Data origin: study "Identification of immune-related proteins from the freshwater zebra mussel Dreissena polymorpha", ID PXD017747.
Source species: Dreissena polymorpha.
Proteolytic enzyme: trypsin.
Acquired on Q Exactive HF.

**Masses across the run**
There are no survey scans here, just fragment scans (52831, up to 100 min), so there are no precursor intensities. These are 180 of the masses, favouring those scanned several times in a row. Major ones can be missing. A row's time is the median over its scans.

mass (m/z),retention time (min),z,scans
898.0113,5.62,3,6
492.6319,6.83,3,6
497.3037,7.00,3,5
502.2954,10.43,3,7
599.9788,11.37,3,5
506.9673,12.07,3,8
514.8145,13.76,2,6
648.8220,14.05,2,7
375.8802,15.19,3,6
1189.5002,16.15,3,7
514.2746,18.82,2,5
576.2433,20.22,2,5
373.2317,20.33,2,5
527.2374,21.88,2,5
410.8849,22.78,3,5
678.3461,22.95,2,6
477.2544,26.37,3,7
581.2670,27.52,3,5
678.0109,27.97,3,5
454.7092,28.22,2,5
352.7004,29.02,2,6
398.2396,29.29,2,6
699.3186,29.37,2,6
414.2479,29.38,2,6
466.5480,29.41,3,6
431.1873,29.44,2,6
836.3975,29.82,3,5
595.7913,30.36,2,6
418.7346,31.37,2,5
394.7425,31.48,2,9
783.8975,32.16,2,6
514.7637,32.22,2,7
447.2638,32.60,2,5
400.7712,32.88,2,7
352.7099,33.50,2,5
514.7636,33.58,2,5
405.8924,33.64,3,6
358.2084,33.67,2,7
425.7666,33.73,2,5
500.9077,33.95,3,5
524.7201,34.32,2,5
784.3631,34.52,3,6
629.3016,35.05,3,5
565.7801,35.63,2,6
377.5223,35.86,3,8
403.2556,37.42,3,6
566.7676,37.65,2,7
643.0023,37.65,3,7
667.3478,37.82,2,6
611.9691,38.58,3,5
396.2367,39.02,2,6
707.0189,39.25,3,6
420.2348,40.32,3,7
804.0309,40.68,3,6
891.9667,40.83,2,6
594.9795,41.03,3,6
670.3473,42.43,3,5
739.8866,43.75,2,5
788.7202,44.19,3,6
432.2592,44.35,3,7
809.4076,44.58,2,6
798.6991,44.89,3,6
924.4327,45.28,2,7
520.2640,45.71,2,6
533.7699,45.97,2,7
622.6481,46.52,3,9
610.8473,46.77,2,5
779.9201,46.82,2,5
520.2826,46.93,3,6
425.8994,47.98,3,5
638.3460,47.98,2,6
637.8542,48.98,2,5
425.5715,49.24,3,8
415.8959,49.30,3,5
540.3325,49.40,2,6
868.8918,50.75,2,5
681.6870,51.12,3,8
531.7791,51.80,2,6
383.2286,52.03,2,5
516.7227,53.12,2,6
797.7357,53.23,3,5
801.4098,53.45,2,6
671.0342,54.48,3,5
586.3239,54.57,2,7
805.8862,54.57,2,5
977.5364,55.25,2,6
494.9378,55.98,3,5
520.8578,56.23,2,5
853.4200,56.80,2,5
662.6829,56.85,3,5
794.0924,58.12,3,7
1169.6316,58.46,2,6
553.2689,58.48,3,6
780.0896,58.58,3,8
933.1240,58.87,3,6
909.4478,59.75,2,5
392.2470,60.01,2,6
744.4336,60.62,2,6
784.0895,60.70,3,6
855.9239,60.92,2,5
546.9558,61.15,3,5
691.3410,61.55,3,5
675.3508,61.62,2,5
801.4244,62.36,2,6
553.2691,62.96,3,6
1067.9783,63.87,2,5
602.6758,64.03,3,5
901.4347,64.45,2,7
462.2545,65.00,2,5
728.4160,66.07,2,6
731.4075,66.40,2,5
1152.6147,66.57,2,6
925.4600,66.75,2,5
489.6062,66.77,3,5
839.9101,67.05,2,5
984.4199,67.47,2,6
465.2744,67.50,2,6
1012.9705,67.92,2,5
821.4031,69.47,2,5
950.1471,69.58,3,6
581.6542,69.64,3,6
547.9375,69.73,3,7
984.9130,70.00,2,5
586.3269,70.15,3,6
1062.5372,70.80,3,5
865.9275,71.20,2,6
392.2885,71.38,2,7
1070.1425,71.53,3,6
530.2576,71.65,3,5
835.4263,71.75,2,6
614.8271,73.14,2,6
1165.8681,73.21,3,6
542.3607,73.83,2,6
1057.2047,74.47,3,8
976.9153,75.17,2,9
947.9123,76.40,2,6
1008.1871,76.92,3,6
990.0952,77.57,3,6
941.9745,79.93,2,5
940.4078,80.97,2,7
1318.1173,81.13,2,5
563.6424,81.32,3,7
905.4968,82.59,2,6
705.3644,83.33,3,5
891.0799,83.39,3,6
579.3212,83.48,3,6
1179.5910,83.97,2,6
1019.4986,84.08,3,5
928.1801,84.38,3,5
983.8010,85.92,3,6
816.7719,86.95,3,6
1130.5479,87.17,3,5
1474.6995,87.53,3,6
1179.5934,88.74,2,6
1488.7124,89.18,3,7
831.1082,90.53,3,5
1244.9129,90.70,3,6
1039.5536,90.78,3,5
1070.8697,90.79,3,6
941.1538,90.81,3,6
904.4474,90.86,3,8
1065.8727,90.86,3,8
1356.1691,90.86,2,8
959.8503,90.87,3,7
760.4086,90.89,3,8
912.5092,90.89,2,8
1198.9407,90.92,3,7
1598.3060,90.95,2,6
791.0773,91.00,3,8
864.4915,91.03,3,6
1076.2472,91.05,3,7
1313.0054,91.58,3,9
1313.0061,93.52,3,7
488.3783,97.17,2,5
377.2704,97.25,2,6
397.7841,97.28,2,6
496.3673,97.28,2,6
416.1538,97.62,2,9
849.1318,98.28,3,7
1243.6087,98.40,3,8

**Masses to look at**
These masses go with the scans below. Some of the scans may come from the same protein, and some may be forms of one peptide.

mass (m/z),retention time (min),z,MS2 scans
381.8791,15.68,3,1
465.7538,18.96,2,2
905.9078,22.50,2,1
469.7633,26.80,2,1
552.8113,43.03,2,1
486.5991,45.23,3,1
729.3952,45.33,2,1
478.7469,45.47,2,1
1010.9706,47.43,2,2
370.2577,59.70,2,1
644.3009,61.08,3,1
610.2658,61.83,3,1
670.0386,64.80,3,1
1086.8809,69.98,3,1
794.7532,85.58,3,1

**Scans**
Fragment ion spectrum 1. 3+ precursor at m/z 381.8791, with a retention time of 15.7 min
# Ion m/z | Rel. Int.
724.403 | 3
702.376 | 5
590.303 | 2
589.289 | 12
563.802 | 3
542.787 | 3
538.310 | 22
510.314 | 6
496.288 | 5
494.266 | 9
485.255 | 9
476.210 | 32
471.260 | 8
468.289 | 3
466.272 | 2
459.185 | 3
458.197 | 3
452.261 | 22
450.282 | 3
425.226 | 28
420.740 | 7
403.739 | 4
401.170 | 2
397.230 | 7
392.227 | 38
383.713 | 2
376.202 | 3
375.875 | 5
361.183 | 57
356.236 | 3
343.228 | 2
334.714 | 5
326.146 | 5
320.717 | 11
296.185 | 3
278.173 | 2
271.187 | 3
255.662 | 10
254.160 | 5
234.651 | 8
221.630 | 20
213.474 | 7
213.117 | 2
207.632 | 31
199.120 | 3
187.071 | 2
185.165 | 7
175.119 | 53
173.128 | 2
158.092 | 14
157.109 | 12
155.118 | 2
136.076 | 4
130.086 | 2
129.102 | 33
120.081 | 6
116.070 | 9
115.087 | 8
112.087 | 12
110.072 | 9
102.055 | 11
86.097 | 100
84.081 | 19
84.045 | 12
Suggested sequence: RRLELDE[Carbamidomethyl]R
Estimated confidence: toss-up
Ion assignments: 175.12 (y(1)+), 361.18 (y(2)+), 476.21 (y(3)+), 589.29 (y(4)+), 494.27 (y(7)++), 157.11 (b(2)++), 278.17 (b(4)++), 334.71 (b(5)++), 392.23 (b(6)++), 485.26 (b(7)++), 158.09 (y(1)-NH3+), 458.20 (y(3)-H2O+), 459.19 (y(3)-NH3+), 296.19 (b(2)-NH3+), 538.31 (b(4)-NH3+), 383.71 (b(6)-NH3++), 375.88 (p-H2O+++), 376.20 (p-NH3+++), 84.05 (imm E-H2O), 86.10 (imm L/I), 102.06 (imm E), 112.09 (imm R-NH3)

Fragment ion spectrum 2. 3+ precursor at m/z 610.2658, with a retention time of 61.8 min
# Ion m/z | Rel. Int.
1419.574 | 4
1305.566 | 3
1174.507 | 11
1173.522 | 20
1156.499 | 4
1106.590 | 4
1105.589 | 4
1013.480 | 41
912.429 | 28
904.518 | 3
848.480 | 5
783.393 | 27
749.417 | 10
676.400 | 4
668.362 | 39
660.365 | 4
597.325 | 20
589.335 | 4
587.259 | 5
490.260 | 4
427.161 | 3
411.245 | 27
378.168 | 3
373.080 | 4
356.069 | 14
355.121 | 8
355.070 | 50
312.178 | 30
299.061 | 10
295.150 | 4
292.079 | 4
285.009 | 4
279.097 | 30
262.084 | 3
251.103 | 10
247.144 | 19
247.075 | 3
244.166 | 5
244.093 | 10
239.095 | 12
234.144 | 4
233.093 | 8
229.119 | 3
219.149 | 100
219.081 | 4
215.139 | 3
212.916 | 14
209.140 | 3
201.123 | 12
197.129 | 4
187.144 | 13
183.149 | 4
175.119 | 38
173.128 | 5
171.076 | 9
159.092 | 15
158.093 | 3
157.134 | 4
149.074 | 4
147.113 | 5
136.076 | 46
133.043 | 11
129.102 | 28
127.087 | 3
Suggested sequence: FVYDMC[Carbamidomethyl]TEDAWVHR
Estimated confidence: near certain
Ion assignments: 175.12 (y(1)+), 312.18 (y(2)+), 411.25 (y(3)+), 597.33 (y(4)+), 668.36 (y(5)+), 783.39 (y(6)+), 912.43 (y(7)+), 1013.48 (y(8)+), 587.26 (y(9)++), 1419.57 (y(11)+), 247.14 (b(2)+), 158.09 (y(1)-NH3+), 295.15 (y(2)-NH3+), 219.15 (a(2)+), 219.08 (int DM-CO), 247.08 (int DM), 251.10 (int YD-CO), 262.08 (int C[Carbamidomethyl]T), 279.10 (int YD), 292.08 (int MC[Carbamidomethyl]), 378.17 (int VYD), 133.04 (imm C(cam)), 136.08 (imm Y), 159.09 (imm W)

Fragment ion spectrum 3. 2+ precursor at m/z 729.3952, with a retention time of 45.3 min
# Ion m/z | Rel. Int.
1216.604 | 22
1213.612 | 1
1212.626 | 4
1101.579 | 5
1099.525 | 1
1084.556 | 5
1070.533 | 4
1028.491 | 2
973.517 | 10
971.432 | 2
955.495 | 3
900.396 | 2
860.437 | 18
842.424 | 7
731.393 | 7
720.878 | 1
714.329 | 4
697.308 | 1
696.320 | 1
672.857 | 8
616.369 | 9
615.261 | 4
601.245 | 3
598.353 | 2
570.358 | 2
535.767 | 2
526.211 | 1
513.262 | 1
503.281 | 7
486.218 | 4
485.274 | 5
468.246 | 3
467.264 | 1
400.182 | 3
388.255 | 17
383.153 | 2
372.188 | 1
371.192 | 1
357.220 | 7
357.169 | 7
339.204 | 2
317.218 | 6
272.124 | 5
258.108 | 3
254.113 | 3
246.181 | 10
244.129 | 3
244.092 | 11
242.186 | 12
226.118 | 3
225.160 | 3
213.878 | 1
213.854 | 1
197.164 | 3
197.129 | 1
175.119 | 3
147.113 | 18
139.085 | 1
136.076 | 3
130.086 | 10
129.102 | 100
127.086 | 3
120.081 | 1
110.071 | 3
Suggested sequence: LKDQIEDIDAAVK
Estimated confidence: near certain
Ion assignments: 147.11 (y(1)+), 246.18 (y(2)+), 317.22 (y(3)+), 388.26 (y(4)+), 503.28 (y(5)+), 616.37 (y(6)+), 731.39 (y(7)+), 860.44 (y(8)+), 973.52 (y(9)+), 1101.58 (y(10)+), 1216.60 (y(11)+), 672.86 (y(12)++), 242.19 (b(2)+), 485.27 (b(4)+), 598.35 (b(5)+), 842.42 (b(7)+), 955.50 (b(8)+), 1070.53 (b(9)+), 535.77 (b(9)++), 1212.63 (b(11)+), 129.10 (y(1)-H2O+), 130.09 (y(1)-NH3+), 1084.56 (y(10)-NH3+), 225.16 (b(2)-NH3+), 339.20 (b(3)-H2O+), 467.26 (b(4)-H2O+), 468.25 (b(4)-NH3+), 570.36 (a(5)+), 720.88 (p-NH3++), 244.09 (int DQ), 244.13 (int KD), 258.11 (int DAA), 371.19 (int QIE), 372.19 (int KDQ), 486.22 (int DQIE)

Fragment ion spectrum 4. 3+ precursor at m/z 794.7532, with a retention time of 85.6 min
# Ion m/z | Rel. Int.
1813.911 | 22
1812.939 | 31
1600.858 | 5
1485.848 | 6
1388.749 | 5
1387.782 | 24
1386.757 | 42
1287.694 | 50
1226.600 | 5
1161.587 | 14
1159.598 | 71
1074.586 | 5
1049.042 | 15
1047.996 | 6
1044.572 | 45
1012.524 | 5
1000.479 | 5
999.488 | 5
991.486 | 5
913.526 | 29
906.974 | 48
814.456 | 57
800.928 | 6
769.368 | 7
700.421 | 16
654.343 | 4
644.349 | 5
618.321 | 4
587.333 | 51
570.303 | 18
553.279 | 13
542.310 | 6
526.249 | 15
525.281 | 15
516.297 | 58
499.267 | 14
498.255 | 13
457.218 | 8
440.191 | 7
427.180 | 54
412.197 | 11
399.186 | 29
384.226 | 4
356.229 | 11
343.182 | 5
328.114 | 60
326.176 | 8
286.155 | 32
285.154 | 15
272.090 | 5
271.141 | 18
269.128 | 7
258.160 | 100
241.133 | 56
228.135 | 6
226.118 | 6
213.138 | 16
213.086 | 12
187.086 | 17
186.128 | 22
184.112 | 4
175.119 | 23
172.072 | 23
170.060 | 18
Suggested sequence: WVGNIPDDVVKDMVNIAPMLR
Estimated confidence: very likely
Ion assignments: 175.12 (y(1)+), 516.30 (y(4)+), 587.33 (y(5)+), 700.42 (y(6)+), 814.46 (y(7)+), 913.53 (y(8)+), 1044.57 (y(9)+), 1159.60 (y(10)+), 1287.69 (y(11)+), 644.35 (y(11)++), 1386.76 (y(12)+), 1485.85 (y(13)+), 1600.86 (y(14)+), 800.93 (y(14)++), 1812.94 (y(16)+), 906.97 (y(16)++), 1049.04 (y(19)++), 286.16 (b(2)+), 343.18 (b(3)+), 457.22 (b(4)+), 570.30 (b(5)+), 499.27 (y(4)-NH3+), 440.19 (b(4)-NH3+), 553.28 (b(5)-NH3+), 258.16 (a(2)+), 542.31 (a(5)+), 172.07 (int GN), 213.09 (int PD), 228.14 (int NI), 271.14 (int VGN), 285.15 (int GNI), 328.11 (int PDD), 384.23 (int VGNI), 427.18 (int PDDV), 526.25 (int PDDVV), 654.34 (int PDDVVK)

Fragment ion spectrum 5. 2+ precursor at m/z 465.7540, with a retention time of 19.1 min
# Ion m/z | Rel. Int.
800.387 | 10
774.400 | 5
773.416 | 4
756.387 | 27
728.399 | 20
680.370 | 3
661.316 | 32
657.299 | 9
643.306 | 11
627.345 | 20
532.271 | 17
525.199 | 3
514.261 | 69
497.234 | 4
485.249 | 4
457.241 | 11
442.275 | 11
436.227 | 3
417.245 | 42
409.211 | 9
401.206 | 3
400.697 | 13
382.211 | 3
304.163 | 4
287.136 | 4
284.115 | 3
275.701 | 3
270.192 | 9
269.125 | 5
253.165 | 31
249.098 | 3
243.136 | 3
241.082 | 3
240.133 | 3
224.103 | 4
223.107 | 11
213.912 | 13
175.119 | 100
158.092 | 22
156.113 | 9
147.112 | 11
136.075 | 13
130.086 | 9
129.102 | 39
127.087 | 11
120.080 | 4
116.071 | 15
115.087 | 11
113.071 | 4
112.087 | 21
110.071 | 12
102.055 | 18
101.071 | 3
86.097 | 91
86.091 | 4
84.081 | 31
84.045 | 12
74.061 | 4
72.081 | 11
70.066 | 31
Suggested sequence: LREDLER
Estimated confidence: very likely
Ion assignments: 175.12 (y(1)+), 304.16 (y(2)+), 417.25 (y(3)+), 532.27 (y(4)+), 661.32 (y(5)+), 409.21 (y(6)++), 270.19 (b(2)+), 514.26 (b(4)+), 627.35 (b(5)+), 756.39 (b(6)+), 158.09 (y(1)-NH3+), 287.14 (y(2)-NH3+), 643.31 (y(5)-H2O+), 800.39 (y(6)-NH3+), 400.70 (y(6)-NH3++), 253.17 (b(2)-NH3+), 382.21 (b(3)-NH3+), 497.23 (b(4)-NH3+), 457.24 (p-NH3++), 243.14 (int LE), 84.05 (imm E-H2O), 86.10 (imm L/I), 102.06 (imm E), 112.09 (imm R-NH3)

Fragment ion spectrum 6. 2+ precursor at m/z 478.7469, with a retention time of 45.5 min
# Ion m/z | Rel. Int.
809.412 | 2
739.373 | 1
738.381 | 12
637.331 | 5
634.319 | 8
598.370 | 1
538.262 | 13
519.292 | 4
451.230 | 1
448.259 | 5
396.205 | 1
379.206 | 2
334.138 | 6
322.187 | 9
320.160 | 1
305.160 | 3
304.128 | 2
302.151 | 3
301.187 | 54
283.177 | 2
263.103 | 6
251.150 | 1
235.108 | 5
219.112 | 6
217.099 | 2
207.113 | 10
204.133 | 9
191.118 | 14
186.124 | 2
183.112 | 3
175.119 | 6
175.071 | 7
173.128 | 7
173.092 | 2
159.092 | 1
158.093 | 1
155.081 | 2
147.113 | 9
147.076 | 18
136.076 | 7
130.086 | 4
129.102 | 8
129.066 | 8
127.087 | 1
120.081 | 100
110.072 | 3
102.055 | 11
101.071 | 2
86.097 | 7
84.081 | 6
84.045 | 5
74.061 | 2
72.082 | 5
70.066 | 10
Suggested sequence: FATVSEFR
Estimated confidence: near certain
Ion assignments: 175.12 (y(1)+), 322.19 (y(2)+), 451.23 (y(3)+), 538.26 (y(4)+), 637.33 (y(5)+), 738.38 (y(6)+), 809.41 (y(7)+), 219.11 (b(2)+), 320.16 (b(3)+), 158.09 (y(1)-NH3+), 305.16 (y(2)-NH3+), 396.21 (y(7)-H2O++), 302.15 (b(3)-H2O+), 191.12 (a(2)+), 155.08 (int AT-H2O), 173.09 (int AT), 72.08 (imm V), 74.06 (imm T), 84.05 (imm E-H2O), 102.06 (imm E), 120.08 (imm F)

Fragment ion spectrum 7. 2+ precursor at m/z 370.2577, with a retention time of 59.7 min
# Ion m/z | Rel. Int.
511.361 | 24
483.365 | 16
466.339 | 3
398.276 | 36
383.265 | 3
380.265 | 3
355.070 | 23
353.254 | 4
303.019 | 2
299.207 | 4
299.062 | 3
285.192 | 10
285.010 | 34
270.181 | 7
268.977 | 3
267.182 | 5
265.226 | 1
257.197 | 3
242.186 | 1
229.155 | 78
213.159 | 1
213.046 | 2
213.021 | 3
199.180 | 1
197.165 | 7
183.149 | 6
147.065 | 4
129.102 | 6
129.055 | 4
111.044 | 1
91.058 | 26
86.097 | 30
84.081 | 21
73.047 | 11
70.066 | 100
Suggested sequence: KGVIIPI
Estimated confidence: very likely
Ion assignments: 229.16 (y(2)+), 285.19 (b(3)+), 398.28 (b(4)+), 511.36 (b(5)+), 267.18 (b(3)-H2O+), 380.27 (b(4)-H2O+), 257.20 (a(3)+), 483.37 (a(5)+), 213.16 (int VI), 270.18 (int GVI), 383.27 (int GVII), 70.07 (imm P), 84.08 (imm K-NH3), 86.10 (imm L/I)

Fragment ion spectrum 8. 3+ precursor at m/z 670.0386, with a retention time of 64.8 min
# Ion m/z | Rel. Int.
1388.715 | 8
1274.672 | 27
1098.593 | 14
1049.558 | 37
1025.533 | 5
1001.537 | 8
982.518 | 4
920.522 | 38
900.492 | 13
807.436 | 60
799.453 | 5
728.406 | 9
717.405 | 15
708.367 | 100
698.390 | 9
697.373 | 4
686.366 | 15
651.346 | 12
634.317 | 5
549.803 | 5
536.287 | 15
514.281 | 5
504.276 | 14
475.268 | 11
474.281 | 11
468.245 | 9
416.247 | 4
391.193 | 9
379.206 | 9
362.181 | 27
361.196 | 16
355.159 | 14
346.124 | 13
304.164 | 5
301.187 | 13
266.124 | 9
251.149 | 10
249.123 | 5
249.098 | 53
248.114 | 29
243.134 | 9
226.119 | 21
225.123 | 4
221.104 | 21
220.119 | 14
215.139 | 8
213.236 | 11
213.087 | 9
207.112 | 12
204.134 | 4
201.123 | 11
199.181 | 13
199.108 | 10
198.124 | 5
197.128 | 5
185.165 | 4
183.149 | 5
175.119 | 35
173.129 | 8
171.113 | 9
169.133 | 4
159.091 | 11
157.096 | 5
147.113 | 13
Suggested sequence: QHLLKNPQELVGFLSER
Estimated confidence: near certain
Ion assignments: 175.12 (y(1)+), 304.16 (y(2)+), 391.19 (y(3)+), 504.28 (y(4)+), 651.35 (y(5)+), 708.37 (y(6)+), 807.44 (y(7)+), 920.52 (y(8)+), 1049.56 (y(9)+), 1274.67 (y(11)+), 1388.72 (y(12)+), 266.12 (b(2)+), 379.21 (b(3)+), 416.25 (b(7)++), 634.32 (y(5)-NH3+), 248.11 (b(2)-H2O+), 249.10 (b(2)-NH3+), 361.20 (b(3)-H2O+), 362.18 (b(3)-NH3+), 474.28 (b(4)-H2O+), 475.27 (b(4)-NH3+), 717.41 (b(6)-NH3+), 536.29 (b(9)-NH3++), 157.10 (int VG), 173.13 (int LS-CO), 198.12 (int PQ-CO), 201.12 (int LS), 215.14 (int EL-CO), 225.12 (int EL-H2O), 226.12 (int PQ), 243.13 (int EL), 251.15 (int HL), 355.16 (int PQE), 468.25 (int PQEL)

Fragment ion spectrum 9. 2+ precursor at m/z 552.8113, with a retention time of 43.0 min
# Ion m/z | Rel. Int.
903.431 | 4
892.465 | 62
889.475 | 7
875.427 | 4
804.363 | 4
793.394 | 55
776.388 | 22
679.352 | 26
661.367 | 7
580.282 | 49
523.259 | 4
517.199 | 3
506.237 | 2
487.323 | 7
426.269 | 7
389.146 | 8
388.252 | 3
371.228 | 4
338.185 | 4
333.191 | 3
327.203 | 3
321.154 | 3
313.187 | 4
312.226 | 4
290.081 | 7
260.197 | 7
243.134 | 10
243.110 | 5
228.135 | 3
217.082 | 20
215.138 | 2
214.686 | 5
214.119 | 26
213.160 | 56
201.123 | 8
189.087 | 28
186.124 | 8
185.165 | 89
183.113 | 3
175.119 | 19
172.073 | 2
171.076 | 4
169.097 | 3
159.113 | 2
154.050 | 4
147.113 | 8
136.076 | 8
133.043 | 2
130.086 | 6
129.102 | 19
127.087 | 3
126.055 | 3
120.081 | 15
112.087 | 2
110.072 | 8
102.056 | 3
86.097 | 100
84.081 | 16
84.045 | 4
Suggested sequence: VIVNVGNAYR
Estimated confidence: likely
Ion assignments: 175.12 (y(1)+), 338.19 (y(2)+), 523.26 (y(4)+), 580.28 (y(5)+), 679.35 (y(6)+), 793.39 (y(7)+), 892.47 (y(8)+), 213.16 (b(2)+), 312.23 (b(3)+), 426.27 (b(4)+), 321.15 (y(2)-NH3+), 506.24 (y(4)-NH3+), 875.43 (y(8)-NH3+), 185.17 (a(2)+), 172.07 (int GN), 186.12 (int VN-CO), 214.12 (int VN), 243.11 (int GNA), 313.19 (int VNV), 327.20 (int IVN), 86.10 (imm L/I), 112.09 (imm R-NH3), 136.08 (imm Y)

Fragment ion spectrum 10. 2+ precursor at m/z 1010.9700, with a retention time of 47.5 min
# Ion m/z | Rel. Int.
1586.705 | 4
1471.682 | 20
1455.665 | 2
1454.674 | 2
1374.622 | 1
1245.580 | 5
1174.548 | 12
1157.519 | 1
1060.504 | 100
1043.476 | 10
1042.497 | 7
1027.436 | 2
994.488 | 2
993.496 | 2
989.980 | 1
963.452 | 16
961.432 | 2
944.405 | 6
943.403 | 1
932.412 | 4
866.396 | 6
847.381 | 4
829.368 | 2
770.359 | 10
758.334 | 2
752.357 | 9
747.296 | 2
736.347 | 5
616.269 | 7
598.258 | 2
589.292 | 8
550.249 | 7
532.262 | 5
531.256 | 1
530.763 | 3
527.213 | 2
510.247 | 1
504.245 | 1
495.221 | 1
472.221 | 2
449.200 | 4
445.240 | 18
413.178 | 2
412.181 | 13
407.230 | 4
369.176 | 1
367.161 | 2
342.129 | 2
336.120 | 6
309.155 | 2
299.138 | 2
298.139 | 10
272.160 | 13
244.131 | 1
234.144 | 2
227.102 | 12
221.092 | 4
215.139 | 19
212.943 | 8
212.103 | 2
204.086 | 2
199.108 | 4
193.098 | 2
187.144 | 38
Suggested sequence: TLGYDPEANPPNYGSPNSK
Estimated confidence: near certain
Ion assignments: 234.14 (y(2)+), 445.24 (y(4)+), 589.29 (y(6)+), 752.36 (y(7)+), 866.40 (y(8)+), 963.45 (y(9)+), 1060.50 (y(10)+), 1174.55 (y(11)+), 1245.58 (y(12)+), 1374.62 (y(13)+), 1471.68 (y(14)+), 736.35 (y(14)++), 1586.71 (y(15)+), 215.14 (b(2)+), 272.16 (b(3)+), 550.25 (b(5)+), 847.38 (b(8)+), 961.43 (b(9)+), 1042.50 (y(10)-H2O+), 1043.48 (y(10)-NH3+), 1157.52 (y(11)-NH3+), 758.33 (b(7)-H2O+), 829.37 (b(8)-H2O+), 943.40 (b(9)-H2O+), 944.41 (b(9)-NH3+), 187.14 (a(2)+), 193.10 (int GY-CO), 199.11 (int PE-CO), 212.10 (int NP), 221.09 (int GY), 227.10 (int PE), 298.14 (int PEA), 309.16 (int NPP), 336.12 (int GYD), 342.13 (int DPE), 412.18 (int PEAN), 449.20 (int LGYD), 472.22 (int PPNY), 616.27 (int PPNYGS)

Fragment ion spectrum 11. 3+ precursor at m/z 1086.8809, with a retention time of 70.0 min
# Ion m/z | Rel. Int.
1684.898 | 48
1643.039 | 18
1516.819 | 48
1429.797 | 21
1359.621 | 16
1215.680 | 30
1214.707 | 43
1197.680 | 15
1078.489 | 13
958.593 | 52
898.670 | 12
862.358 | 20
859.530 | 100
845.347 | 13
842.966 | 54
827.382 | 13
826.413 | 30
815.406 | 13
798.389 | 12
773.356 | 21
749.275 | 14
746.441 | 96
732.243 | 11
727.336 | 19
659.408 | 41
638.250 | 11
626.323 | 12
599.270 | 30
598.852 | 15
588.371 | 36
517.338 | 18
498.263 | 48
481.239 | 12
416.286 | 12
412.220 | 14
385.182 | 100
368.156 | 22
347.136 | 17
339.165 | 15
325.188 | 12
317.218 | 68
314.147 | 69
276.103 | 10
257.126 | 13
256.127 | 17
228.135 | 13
Suggested sequence: no peptide assigned

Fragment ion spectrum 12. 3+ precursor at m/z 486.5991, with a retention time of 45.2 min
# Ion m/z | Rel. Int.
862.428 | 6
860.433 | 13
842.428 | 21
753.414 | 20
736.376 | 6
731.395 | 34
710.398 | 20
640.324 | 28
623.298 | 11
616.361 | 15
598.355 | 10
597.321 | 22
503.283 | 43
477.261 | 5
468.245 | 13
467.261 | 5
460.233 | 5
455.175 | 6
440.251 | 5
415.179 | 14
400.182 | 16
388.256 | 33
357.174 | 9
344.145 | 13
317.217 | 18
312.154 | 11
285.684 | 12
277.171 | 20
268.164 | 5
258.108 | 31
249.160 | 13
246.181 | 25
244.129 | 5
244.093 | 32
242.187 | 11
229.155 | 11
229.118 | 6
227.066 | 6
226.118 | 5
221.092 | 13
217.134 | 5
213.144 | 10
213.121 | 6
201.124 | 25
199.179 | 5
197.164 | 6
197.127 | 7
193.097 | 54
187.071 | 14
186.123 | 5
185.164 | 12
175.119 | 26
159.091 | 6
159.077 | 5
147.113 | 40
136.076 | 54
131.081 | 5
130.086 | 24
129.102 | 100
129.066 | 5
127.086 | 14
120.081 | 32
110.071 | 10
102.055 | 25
The same neutral mass as scan 3, at another charge and at about the same time. The peaks in common include that scan's y(1)+, y(2)+, y(3)+, y(4)+, y(5)+, y(6)+, y(7)+ and y(8)+.
Suggested sequence: LKDQIEDIDAAVK
Estimated confidence: near certain
Ion assignments: 147.11 (y(1)+), 246.18 (y(2)+), 317.22 (y(3)+), 388.26 (y(4)+), 503.28 (y(5)+), 616.36 (y(6)+), 731.40 (y(7)+), 860.43 (y(8)+), 242.19 (b(2)+), 598.36 (b(5)+), 842.43 (b(7)+), 129.10 (y(1)-H2O+), 130.09 (y(1)-NH3+), 229.16 (y(2)-NH3+), 467.26 (b(4)-H2O+), 468.25 (b(4)-NH3+), 258.11 (int DAA), 344.15 (int DID), 415.18 (int DIDA), 102.06 (imm E)

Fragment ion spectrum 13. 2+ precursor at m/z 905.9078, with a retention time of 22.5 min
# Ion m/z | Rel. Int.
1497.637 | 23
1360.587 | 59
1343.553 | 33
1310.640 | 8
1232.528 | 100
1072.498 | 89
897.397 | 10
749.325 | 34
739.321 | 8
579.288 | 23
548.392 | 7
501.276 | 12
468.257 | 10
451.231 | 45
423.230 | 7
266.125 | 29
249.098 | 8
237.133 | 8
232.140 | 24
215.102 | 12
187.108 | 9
Suggested sequence: DVVHQC[Carbamidomethyl]PNC[Carbamidomethyl]NQQVGR
Estimated confidence: very likely
Ion assignments: 232.14 (y(2)+), 1072.50 (y(9)+), 1232.53 (y(10)+), 1360.59 (y(11)+), 1497.64 (y(12)+), 749.33 (y(12)++), 215.10 (b(2)+), 451.23 (b(4)+), 579.29 (b(5)+), 739.32 (b(6)+), 1343.55 (y(11)-NH3+), 187.11 (a(2)+), 897.40 (p-NH3++), 237.13 (int VH), 266.13 (int HQ)

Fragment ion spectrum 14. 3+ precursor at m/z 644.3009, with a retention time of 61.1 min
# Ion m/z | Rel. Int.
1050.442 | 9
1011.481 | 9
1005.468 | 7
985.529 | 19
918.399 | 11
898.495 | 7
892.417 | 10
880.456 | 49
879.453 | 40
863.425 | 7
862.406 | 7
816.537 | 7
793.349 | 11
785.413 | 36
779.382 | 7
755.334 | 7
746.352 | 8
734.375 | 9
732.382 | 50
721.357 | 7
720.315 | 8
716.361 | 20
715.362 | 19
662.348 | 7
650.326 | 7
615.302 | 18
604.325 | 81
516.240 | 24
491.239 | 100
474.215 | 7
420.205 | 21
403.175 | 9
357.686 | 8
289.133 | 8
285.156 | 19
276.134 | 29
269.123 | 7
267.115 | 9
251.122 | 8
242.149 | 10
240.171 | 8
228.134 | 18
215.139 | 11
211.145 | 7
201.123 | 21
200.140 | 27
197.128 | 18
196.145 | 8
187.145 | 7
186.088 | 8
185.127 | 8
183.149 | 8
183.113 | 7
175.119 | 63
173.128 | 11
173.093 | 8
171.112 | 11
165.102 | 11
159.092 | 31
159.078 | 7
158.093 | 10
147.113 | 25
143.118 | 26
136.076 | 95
Suggested sequence: GDKGPNGEYMFQIANMR isolated at M+3
Estimated confidence: near certain
Ion assignments: 175.12 (y(1)+), 420.21 (y(3)+), 491.24 (y(4)+), 604.33 (y(5)+), 732.38 (y(6)+), 879.45 (y(7)+), 755.33 (b(8)+), 918.40 (b(9)+), 158.09 (y(1)-NH3+), 289.13 (y(2)-NH3+), 403.18 (y(3)-NH3+), 474.22 (y(4)-NH3+), 715.36 (y(6)-NH3+), 276.13 (b(6)-H2O++), 185.13 (int IA), 186.09 (int AN), 242.15 (int QI), 269.12 (int GPN), 136.08 (imm Y), 716.36 (y(6)-NH3+ M+1), 880.46 (y(7)+ M+1)

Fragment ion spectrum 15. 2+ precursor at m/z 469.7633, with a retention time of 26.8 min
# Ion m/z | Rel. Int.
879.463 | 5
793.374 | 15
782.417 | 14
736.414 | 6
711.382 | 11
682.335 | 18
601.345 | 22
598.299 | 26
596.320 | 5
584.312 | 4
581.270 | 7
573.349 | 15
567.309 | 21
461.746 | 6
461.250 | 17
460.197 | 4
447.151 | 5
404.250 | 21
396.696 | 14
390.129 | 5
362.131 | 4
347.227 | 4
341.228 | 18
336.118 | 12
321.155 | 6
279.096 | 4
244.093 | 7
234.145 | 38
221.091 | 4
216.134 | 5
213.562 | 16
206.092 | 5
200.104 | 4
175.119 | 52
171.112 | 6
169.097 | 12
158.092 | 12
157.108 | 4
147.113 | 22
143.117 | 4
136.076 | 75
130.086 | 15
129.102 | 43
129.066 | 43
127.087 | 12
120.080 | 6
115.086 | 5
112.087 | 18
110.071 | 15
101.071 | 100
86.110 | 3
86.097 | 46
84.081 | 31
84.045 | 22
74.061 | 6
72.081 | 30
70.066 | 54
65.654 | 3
Suggested sequence: RAIPYYR
Estimated confidence: near certain
Ion assignments: 175.12 (y(1)+), 598.30 (y(4)+), 711.38 (y(5)+), 782.42 (y(6)+), 341.23 (b(3)+), 601.35 (b(5)+), 157.11 (y(1)-H2O+), 158.09 (y(1)-NH3+), 321.16 (y(2)-NH3+), 581.27 (y(4)-NH3+), 573.35 (a(5)+), 461.25 (p-NH3++), 70.07 (imm P), 86.10 (imm L/I), 112.09 (imm R-NH3), 136.08 (imm Y)

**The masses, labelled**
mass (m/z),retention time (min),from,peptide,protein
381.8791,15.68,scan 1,RRLELDE[Carbamidomethyl]R (uncertain),-
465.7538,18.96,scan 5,LREDLER,-
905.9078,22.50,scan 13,DVVHQC[Carbamidomethyl]PNC[Carbamidomethyl]NQQVGR,LITAF domain-containing protein (A0A9D4RHN4)
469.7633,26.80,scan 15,RAIPYYR,Protein-tyrosine sulfotransferase (A0A9D4S020)
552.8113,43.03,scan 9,VIVNVGNAYR (uncertain),-
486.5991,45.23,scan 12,LKDQIEDIDAAVK,Transcriptional coactivator p15 (PC4) C-terminal domain-containing protein (A0A9D4DBH5)
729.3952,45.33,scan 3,LKDQIEDIDAAVK,Transcriptional coactivator p15 (PC4) C-terminal domain-containing protein (A0A9D4DBH5)
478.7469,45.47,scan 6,FATVSEFR,Transcriptional coactivator p15 (PC4) C-terminal domain-containing protein (A0A9D4DBH5)
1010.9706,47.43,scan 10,TLGYDPEANPPNYGSPNSK,Protein-tyrosine sulfotransferase (A0A9D4S020)
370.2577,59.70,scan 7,KGVIIPI,Mitochondria-eating protein C-terminal domain-containing protein (A0A9D4QHR6)
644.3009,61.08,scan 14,GDKGPNGEYMFQIANMR isolated at M+3,Transcriptional coactivator p15 (PC4) C-terminal domain-containing protein (A0A9D4DBH5)
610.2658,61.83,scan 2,FVYDMC[Carbamidomethyl]TEDAWVHR,Mitochondria-eating protein C-terminal domain-containing protein (A0A9D4QHR6)
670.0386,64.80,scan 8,QHLLKNPQELVGFLSER,Uncharacterized protein (A0A9D4CSU8)
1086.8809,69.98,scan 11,unknown,-
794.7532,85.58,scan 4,WVGNIPDDVVKDMVNIAPMLR,Protein-tyrosine sulfotransferase (A0A9D4S020)

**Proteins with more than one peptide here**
- Scans 2 and 7: 2 peptides of Mitochondria-eating protein C-terminal domain-containing protein (DPMN_105756, A0A9D4QHR6). These scans cover residues 45-58 and 157-163 of its 163 residues.
- Scans 3, 6, 12 and 14: 3 peptides of Transcriptional coactivator p15 (PC4) C-terminal domain-containing protein (DPMN_048374, A0A9D4DBH5). These scans cover residues 70-94 and 128-140 of its 143 residues.
- Scans 4, 10 and 15: 3 peptides of Protein-tyrosine sulfotransferase (DPMN_011252, A0A9D4S020). These scans cover residues 60-66 and 301-340 of its 392 residues.